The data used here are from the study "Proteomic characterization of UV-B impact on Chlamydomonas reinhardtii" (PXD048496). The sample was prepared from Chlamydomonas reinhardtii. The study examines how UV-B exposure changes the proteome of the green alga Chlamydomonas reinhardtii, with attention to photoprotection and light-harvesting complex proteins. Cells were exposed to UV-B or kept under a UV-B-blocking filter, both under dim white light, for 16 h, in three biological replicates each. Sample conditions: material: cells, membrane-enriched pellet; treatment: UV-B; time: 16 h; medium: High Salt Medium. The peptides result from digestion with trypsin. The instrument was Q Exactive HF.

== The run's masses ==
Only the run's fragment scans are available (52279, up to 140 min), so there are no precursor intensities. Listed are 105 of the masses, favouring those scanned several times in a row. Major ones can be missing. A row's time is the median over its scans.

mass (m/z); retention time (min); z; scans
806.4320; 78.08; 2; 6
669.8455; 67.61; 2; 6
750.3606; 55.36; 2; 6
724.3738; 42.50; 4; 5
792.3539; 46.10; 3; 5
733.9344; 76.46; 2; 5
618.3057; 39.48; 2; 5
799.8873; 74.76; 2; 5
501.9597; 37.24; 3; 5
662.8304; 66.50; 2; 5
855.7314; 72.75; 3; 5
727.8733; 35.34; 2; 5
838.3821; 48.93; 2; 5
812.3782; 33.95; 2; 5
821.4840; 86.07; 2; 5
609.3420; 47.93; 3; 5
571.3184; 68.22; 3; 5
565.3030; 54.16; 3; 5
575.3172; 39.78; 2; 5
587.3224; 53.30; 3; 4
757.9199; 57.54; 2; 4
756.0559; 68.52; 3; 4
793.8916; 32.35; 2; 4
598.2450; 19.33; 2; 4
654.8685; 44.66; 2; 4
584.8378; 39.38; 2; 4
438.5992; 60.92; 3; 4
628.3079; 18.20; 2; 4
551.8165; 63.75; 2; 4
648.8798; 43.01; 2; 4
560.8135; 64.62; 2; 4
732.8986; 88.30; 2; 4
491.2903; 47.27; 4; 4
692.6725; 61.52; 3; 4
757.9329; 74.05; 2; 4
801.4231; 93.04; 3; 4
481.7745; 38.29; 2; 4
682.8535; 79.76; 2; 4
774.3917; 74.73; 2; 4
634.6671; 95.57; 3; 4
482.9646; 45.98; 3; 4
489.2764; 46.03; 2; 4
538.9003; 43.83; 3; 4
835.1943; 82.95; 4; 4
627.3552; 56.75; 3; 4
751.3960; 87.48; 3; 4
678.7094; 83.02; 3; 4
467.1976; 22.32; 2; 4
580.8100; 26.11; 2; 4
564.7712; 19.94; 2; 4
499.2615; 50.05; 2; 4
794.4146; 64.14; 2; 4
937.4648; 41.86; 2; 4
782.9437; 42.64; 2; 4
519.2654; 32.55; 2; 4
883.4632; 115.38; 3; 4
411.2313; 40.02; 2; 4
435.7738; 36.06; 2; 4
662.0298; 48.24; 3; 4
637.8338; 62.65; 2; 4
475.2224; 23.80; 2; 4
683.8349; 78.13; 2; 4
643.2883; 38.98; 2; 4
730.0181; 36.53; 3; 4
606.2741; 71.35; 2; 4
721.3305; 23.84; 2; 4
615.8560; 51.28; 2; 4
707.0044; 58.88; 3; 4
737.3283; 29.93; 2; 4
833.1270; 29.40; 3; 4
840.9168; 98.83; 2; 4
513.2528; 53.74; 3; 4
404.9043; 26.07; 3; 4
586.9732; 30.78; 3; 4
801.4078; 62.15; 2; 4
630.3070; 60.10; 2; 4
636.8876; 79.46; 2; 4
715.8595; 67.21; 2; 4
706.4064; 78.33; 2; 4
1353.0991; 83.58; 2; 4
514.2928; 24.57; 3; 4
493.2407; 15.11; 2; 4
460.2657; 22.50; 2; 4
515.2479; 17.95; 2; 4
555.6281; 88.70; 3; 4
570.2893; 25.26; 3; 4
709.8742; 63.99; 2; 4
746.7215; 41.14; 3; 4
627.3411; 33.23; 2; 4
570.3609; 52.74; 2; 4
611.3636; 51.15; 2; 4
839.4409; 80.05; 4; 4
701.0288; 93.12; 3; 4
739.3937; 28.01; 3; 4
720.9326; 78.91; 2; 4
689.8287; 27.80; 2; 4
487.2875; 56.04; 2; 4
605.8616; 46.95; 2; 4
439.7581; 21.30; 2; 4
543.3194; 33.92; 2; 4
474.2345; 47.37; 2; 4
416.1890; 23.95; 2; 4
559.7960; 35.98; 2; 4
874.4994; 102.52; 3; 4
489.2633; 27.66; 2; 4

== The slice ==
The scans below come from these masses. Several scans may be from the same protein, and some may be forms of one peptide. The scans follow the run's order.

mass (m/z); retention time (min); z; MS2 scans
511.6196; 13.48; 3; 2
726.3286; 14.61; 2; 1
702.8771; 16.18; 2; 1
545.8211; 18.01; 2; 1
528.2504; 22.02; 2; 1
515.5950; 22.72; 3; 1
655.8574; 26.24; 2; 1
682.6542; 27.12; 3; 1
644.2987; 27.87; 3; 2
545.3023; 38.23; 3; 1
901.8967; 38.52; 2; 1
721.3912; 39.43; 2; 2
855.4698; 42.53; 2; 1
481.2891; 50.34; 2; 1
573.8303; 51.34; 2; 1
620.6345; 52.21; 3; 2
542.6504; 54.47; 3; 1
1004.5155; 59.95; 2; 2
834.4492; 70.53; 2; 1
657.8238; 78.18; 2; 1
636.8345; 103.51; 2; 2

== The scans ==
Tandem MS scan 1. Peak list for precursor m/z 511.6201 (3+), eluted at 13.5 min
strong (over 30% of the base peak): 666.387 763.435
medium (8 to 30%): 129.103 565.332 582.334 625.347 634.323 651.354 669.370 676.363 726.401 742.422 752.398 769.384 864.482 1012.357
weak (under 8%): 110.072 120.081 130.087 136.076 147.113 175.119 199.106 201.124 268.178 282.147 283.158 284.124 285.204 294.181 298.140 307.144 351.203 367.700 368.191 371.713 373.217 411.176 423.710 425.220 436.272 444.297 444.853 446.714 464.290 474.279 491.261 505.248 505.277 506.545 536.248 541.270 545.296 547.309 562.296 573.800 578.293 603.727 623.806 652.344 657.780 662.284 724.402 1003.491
Peptide: KRPAESTPTTLGFK (very strong)
Peak annotations: imm(F) at 120.081; y1-18 at 129.103; y1-17 at 130.087; y1 at 147.113; int(TP) at 199.106; b2-17 at 268.178; b5-17(2+) at 283.158; b2 at 285.204; y2 at 294.181; int(PAE) at 298.140; y3 at 351.203; y7-18(2+) at 373.217; b4-17 at 436.272; y4 at 464.290; y5 at 565.332; b5 at 582.334; b6-18 at 651.354; b6-17 at 652.344; y6 at 666.387; b6 at 669.370; b7-18 at 752.398; y7 at 763.435; y8 at 864.482

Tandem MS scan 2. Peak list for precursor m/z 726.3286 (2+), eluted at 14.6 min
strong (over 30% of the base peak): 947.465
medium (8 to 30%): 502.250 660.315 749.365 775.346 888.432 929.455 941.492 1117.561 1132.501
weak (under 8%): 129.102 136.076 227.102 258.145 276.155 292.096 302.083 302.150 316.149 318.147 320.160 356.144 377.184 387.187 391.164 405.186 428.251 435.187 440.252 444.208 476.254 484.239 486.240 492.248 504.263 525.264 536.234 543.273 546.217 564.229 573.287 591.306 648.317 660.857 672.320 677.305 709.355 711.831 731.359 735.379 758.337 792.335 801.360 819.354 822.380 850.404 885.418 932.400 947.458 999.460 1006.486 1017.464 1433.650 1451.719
Peptide: (fo)-KYDEIDSAPEEK (moderate); else K(fo)YDEIDSAPEEK (very weak)
The site of the modification is ambiguous.
Peak annotations for the leading candidate: a1 at 129.102; imm(Y) at 136.076; y2-18 at 258.145; y2 at 276.155; b2-18 at 302.150; int(IDS) at 316.149; b2 at 320.160; int(PEE) at 356.144; y3-18 at 387.187; b3 at 435.187; y4-18 at 484.239; y4 at 502.250; a4 at 536.234; b4-18 at 546.217; b4 at 564.229; y5 at 573.287; y6 at 660.315; y7 at 775.346; b6 at 792.335; y8 at 888.432; b8-18 at 932.400; y9-18 at 999.460; y9 at 1017.464; y10 at 1132.501

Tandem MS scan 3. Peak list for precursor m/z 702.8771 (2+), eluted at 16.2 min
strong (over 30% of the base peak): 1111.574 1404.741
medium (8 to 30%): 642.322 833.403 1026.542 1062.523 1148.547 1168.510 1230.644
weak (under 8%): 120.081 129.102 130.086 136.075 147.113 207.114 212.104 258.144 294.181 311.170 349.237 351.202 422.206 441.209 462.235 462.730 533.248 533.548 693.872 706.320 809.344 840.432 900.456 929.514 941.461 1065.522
Against scan 1, the neutral mass is about 128.10 Da lighter. The peaks in common include scan 1's y1, y2 and y3.
Peptide: RPAESTPTTLGFK (very strong)
Peak annotations: imm(F) at 120.081; y1-18 at 129.102; y1-17 at 130.086; y1 at 147.113; y2 at 294.181; y3 at 351.202; b9-18(2+) at 462.235; b9-17(2+) at 462.730; b6 at 642.322; precursor-18(2+) at 693.872; b8 at 840.432; b9 at 941.461; b11 at 1111.574; y12-18 at 1230.644; precursor at 1404.741

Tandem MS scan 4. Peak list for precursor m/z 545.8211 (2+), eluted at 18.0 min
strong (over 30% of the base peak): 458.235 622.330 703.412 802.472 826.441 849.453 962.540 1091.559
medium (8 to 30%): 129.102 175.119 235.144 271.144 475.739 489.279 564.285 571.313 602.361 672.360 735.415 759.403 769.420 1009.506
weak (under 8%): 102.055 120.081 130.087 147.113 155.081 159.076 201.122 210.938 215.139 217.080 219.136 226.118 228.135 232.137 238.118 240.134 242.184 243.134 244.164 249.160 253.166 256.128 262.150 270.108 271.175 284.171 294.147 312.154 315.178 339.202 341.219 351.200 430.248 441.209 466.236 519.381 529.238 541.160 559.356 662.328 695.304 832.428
Peptide: KLNLGVGAYR (very strong)
Peak annotations: y1 at 175.119; int(VGA) at 228.135; b2 at 242.184; b3-17 at 339.202; int(LNL) at 341.219; y4 at 466.236; y6 at 622.330; y7 at 735.415; y8-17 at 832.428; y8 at 849.453; y9 at 962.540
Probable co-eluting peptide: ASEVTLGGSIR, charge 2, m/z 545.30; its peaks: b2 at 159.076; y5 at 489.279; y6 at 602.361; y7 at 703.412; y8 at 802.472

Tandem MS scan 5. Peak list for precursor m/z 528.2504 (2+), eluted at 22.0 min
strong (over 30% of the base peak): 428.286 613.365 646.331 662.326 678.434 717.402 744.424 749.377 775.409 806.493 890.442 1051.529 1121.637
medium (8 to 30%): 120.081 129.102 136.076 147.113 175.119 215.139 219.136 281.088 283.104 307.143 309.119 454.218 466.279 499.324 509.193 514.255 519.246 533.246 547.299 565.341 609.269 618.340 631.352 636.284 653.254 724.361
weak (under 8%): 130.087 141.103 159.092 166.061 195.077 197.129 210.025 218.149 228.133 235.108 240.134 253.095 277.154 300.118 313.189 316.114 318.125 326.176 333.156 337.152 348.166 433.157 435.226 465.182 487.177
Peptide: (fo)-HDLDLVC(cam)R (strong)
Peak annotations: b1 at 166.061; y1 at 175.119; a2 at 253.095; b2 at 281.088; y2-17 at 318.125; b4 at 509.193; precursor-18(2+) at 519.246; y4 at 547.299; y5 at 662.326; y6 at 775.409; y7 at 890.442

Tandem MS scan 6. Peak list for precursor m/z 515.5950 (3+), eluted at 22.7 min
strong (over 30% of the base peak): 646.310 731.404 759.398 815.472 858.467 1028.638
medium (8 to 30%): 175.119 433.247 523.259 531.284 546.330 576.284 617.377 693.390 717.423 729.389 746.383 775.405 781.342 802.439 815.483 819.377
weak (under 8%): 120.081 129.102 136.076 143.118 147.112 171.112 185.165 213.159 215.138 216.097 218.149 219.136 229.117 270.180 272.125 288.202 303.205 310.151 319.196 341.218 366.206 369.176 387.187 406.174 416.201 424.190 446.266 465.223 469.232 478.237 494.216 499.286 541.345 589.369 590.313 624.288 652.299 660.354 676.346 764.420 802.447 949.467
Peptide: TAHNVEEAFINTAK (strong)
Peak annotations: imm(F) at 120.081; y1-18 at 129.102; y1 at 147.112; y2 at 218.149; b3 at 310.151; y3 at 319.196; b4-18 at 406.174; b4 at 424.190; y4 at 433.247; b5 at 523.259; y5 at 546.330; b6 at 652.299; y6 at 693.390; y7 at 764.420; b7 at 781.342

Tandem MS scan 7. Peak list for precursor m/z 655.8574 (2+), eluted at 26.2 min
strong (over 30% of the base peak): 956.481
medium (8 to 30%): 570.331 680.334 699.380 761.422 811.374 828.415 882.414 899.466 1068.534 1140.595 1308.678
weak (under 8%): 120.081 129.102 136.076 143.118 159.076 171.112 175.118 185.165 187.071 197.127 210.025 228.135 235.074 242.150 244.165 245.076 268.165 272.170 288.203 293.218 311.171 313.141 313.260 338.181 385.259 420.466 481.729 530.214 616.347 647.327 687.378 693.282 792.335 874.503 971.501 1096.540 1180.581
Peptide: AVALGAEEANLPR (very strong)
Peak annotations: a2 at 143.118; b2 at 171.112; y1 at 175.118; int(NL) at 228.135; b3 at 242.150; y2 at 272.170; y3 at 385.259; y5 at 570.331; y6 at 699.380; y7 at 828.415; y8-17 at 882.414; y8 at 899.466; y9 at 956.481; y11 at 1140.595

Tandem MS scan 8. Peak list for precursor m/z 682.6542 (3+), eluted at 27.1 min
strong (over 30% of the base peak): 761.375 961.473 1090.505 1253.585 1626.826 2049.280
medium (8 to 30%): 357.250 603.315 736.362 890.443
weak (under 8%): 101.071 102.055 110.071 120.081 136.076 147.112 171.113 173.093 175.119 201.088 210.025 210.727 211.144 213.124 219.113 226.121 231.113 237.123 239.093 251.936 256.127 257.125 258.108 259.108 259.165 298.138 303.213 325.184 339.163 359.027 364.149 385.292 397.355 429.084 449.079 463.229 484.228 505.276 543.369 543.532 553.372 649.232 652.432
Peptide: VSEFASATYEAESAAGGDKR (strong)
Peak annotations: imm(E) at 102.055; imm(F) at 120.081; imm(Y) at 136.076; int(AT) at 173.093; y1 at 175.119; int(EA) at 201.088; int(FA) at 219.113; int(AAGG) at 257.125; b3-18 at 298.138; y2 at 303.213; int(SEF) at 364.149; y6 at 603.315; y8 at 761.375; y9 at 890.443; y10 at 961.473; y11 at 1090.505; y12 at 1253.585

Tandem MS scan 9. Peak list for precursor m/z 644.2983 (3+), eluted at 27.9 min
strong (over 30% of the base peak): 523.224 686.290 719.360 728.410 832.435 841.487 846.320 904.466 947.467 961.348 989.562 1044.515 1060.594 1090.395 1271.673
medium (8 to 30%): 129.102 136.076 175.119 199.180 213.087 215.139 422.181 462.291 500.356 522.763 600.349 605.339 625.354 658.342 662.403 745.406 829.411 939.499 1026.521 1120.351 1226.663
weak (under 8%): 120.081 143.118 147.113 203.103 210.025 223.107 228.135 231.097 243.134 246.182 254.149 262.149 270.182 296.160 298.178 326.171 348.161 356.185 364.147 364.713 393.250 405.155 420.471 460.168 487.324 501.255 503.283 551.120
Peptide: KVLQMAGIEDC(cam)YTC(cam)SR (very strong)
Peak annotations: imm(Y) at 136.076; y1 at 175.119; y2 at 262.149; b7(2+) at 364.713; y3-17 at 405.155; y3 at 422.181; y4 at 523.224; b5 at 600.349; y5 at 686.290; b7 at 728.410; b8 at 841.487; y6 at 846.320; y7 at 961.348; y8 at 1090.395

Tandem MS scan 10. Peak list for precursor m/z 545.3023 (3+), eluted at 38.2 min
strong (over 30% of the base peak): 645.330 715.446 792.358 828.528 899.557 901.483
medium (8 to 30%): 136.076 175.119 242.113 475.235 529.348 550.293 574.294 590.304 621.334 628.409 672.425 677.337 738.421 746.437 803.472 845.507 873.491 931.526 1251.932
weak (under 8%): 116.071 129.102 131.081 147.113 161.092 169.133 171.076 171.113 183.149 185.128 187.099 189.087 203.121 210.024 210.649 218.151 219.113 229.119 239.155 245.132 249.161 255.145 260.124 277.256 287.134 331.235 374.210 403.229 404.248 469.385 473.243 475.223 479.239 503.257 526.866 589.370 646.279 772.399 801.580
Peptide: no peptide assigned

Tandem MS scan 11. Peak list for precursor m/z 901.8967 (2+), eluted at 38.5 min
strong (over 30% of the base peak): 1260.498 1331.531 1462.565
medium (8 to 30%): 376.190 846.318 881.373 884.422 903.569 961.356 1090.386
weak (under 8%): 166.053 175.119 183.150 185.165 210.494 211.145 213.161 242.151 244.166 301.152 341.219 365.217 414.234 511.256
Compared with scan 9, this peptide measures about 128.09 Da lighter. Shared peaks include that scan's y1, y6, y7 and y8.
Peptide: VLQMAGIEDC(cam)YTC(cam)SR (very strong)
Peak annotations: y1 at 175.119; a2 at 185.165; b2 at 213.161; int(LQ) at 242.151; b3 at 341.219; y6 at 846.318; y7 at 961.356; y8 at 1090.386; y10 at 1260.498; y11 at 1331.531; y12 at 1462.565

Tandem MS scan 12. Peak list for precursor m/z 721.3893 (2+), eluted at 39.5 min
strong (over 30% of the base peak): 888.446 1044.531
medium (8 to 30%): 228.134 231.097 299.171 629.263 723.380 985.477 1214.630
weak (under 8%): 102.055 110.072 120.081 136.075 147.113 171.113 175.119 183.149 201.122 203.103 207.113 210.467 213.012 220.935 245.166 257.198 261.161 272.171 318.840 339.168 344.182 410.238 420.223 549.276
Peptide: VQAVGVPIEEC(cam)LK (very strong)
Peak annotations: imm(E) at 102.055; y1 at 147.113; int(AV) at 171.113; b2 at 228.134; b3 at 299.171; y3 at 420.223; y4 at 549.276; y7 at 888.446; y9 at 1044.531; y11 at 1214.630

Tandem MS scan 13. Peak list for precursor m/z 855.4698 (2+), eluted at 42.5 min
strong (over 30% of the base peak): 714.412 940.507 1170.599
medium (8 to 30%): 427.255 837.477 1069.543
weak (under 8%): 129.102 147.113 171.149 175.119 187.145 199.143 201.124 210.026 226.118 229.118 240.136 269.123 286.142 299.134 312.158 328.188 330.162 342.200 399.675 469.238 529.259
Peptide: VVIDITEPEPGNTVVK (strong)
Peak annotations: y1-18 at 129.102; y1 at 147.113; a2 at 171.149; b2 at 199.143; int(TV) at 201.124; int(ID) at 229.118; int(PGN) at 269.123; int(VID) at 328.188; int(IDI) at 342.200; b4 at 427.255; int(PGNTV) at 469.238; y7 at 714.412; y9 at 940.507; y10 at 1069.543; y11 at 1170.599

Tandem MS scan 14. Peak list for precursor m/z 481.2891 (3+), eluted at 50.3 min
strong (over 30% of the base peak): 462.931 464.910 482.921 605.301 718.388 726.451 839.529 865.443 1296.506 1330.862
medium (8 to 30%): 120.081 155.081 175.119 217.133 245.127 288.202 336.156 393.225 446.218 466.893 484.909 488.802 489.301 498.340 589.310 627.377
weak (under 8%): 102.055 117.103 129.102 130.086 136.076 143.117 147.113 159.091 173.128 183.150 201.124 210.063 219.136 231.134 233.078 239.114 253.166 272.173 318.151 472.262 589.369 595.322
Peptide: GPLPTHLVEPLIR (very strong)
Peak annotations: imm(E) at 102.055; b2 at 155.081; y1 at 175.119; y2 at 288.202; y8(2+) at 488.802; y8(2+) 13C at 489.301; y4 at 498.340; y5 at 627.377; y6 at 726.451; y7 at 839.529

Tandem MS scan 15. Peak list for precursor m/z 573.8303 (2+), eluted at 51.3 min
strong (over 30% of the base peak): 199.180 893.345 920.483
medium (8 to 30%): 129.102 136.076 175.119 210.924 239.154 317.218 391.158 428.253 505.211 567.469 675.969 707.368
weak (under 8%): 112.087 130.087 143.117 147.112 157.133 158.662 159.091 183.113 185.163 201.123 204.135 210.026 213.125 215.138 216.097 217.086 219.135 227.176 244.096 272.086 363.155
Peptide: LIVNFDQIGK (strong)
Peak annotations: y1-18 at 129.102; y1-17 at 130.087; y1 at 147.112; a2 at 199.180; y2 at 204.135; b2 at 227.176; y3 at 317.218; int(FDQ) at 391.158; y4-17 at 428.253; y6 at 707.368; y8 at 920.483

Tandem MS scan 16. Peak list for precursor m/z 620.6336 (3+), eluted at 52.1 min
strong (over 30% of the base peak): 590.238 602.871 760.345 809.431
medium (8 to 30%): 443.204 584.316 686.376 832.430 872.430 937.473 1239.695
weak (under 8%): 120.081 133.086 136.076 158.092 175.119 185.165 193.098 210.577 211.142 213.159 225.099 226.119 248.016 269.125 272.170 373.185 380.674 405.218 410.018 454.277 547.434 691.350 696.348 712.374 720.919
Peptide: HSAFM(ox)IGYQPQFYVR (very strong)
Peak annotations: imm(F) at 120.081; imm(Y) at 136.076; y1-17 at 158.092; y1 at 175.119; b2 at 225.099; int(QP) at 226.119; int(PQF) at 373.185; b7(2+) at 380.674; y6(2+) at 405.218; b4 at 443.204; y4 at 584.316; b5 at 590.238; b7-64 at 696.348; y5 at 712.374; b7 at 760.345; y6 at 809.431; y7 at 937.473

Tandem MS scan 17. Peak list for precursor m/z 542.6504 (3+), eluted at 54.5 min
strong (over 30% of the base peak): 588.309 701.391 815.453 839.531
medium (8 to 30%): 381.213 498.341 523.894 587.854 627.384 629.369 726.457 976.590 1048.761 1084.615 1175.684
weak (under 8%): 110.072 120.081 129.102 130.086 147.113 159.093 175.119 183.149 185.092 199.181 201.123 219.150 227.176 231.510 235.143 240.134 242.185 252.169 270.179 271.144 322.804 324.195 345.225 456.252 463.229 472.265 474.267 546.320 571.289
Compared with scan 14, the neutral mass is about 184.08 Da heavier. Shared peaks include that scan's y1, y4, y5, y6 and y7.
Peptide: SPGPLPTHLVEPLIR (very strong)
Peak annotations: imm(H) at 110.072; y1 at 175.119; b2 at 185.092; y4 at 498.341; y10(2+) at 587.854; y5 at 627.384; y6 at 726.457; y7 at 839.531; y8 at 976.590

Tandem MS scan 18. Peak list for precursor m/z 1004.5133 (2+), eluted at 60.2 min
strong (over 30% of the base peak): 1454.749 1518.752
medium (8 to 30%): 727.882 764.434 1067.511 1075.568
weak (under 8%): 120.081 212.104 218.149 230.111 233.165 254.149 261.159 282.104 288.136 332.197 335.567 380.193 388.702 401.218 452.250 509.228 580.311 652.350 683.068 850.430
Peptide: LFASAPGPQEM(ox)VLAQSFAK (strong)
Peak annotations: imm(F) at 120.081; y2 at 218.149; a2 at 233.165; b2 at 261.159; b3 at 332.197; int(PGPQ) at 380.193; b4-18 at 401.218; y4 at 452.250; y5 at 580.311; y7 at 764.434; y14 at 1518.752

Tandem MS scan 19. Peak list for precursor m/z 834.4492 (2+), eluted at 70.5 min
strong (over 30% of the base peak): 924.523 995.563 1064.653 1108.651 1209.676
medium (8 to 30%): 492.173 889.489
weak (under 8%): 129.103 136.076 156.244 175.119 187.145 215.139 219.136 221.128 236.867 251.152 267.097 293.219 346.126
Peptide: TLDETLAGD(-h2o)NVGVLLR (very weak)
Peak annotations: y1 at 175.119; a2 at 187.145; b2 at 215.139; int(DET) at 346.126; y9 at 924.523; y10 at 995.563; y11 at 1108.651

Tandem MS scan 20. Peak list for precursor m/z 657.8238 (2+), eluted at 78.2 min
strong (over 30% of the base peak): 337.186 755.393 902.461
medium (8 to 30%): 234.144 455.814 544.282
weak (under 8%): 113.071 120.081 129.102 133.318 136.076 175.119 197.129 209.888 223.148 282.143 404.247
Peptide: (pyro)-QIGMFSYTGLSK (strong)
Peak annotations: imm(F) at 120.081; y1-18 at 129.102; imm(Y) at 136.076; a2 at 197.129; y2 at 234.144; b3 at 282.143; y4 at 404.247; y7 at 755.393; y8 at 902.461

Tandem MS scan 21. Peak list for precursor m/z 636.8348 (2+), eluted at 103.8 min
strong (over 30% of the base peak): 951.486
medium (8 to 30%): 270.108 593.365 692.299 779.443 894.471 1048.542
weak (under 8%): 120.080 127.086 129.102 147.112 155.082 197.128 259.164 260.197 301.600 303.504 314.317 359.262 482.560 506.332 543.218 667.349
Peptide: (pyro)-QLPGDWSFVLK (very strong)
Peak annotations: imm(F) at 120.080; int(PG-28) at 127.086; y1-18 at 129.102; y1 at 147.112; int(PG) at 155.082; a2 at 197.128; y2 at 260.197; int(PGD) at 270.108; y3 at 359.262; y4 at 506.332; int(PGDWS) at 543.218; y5 at 593.365; y6 at 779.443; y7 at 894.471; y8 at 951.486; y9 at 1048.542

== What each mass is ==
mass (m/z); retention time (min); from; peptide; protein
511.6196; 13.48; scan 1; KRPAESTPTTLGFK; Uncharacterized protein (A0A2K3E0W8)
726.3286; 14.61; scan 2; (fo)-KYDEIDSAPEEK (site uncertain); tufA
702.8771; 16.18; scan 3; RPAESTPTTLGFK; Uncharacterized protein (A0A2K3E0W8)
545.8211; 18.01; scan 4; KLNLGVGAYR; Aspartate aminotransferase (A8J129)
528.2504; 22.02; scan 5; (fo)-HDLDLVC(cam)R; Serine/threonine-protein phosphatase (Q9XGU3)
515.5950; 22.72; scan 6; TAHNVEEAFINTAK; YPTC4
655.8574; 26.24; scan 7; AVALGAEEANLPR; ERD4-related membrane protein (A0A2K3DGI6)
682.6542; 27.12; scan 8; VSEFASATYEAESAAGGDKR; ERD4-related membrane protein (A0A2K3DGI6)
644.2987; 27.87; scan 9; KVLQMAGIEDC(cam)YTC(cam)SR; Small ribosomal subunit protein uS5 (A0A2K3E794)
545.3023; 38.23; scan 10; unknown; -
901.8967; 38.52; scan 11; VLQMAGIEDC(cam)YTC(cam)SR; Small ribosomal subunit protein uS5 (A0A2K3E794)
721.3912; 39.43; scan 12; VQAVGVPIEEC(cam)LK; ERD4-related membrane protein (A0A2K3DGI6)
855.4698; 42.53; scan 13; VVIDITEPEPGNTVVK; Activator of Hsp90 ATPase AHSA1-like N-terminal domain-containing protein (A0A2K3DZH5)
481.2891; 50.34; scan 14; GPLPTHLVEPLIR; Uncharacterized protein (A8HMC4)
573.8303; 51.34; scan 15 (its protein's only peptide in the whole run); LIVNFDQIGK; Peptidase S8/S53 domain-containing protein (A0A2K3CUS3) (rests on one peptide)
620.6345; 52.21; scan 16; HSAFM(ox)IGYQPQFYVR; tufA
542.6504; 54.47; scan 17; SPGPLPTHLVEPLIR; Uncharacterized protein (A8HMC4)
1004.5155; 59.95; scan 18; LFASAPGPQEM(ox)VLAQSFAK; Aspartate aminotransferase (A8J129)
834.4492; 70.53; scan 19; TLDETLAGD(-h2o)NVGVLLR (only a guess); tufA, if the peptide is right
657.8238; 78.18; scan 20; (pyro)-QIGMFSYTGLSK; Aspartate aminotransferase (A8J129)
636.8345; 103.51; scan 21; (pyro)-QLPGDWSFVLK; Aspartate aminotransferase (A8J129)

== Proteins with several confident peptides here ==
- Scans 1 and 3: 2 peptides of Uncharacterized protein (CHLRE_02g085950v5, A0A2K3E0W8). These scans cover residues 68-81 of its 236 residues.
- Scans 2 and 16: 2 peptides of Elongation factor Tu, chloroplastic (tufA, P17746). These scans cover residues 46-57 and 330-344 of its 418 residues. Scan 19 may belong here too.
- Scans 4, 18, 20 and 21: 4 peptides of Aspartate aminotransferase (CHLRE_09g387726v5, A8J129). These scans cover residues 52-61, 259-277 and 364-386 of its 433 residues.
- Scans 7, 8 and 12: 3 peptides of ERD4-related membrane protein (CHLRE_08g360600v5, A0A2K3DGI6). These scans cover residues 500-519, 545-557 and 833-845 of its 1481 residues.
- Scans 9 and 11: 2 peptides of Small ribosomal subunit protein uS5 (CHLRE_01g039250v5, A0A2K3E794). These scans cover residues 210-225 of its 286 residues.
- Scans 14 and 17: 2 peptides of Uncharacterized protein (CHLRE_01g038600v5, A8HMC4). These scans cover residues 370-384 of its 418 residues.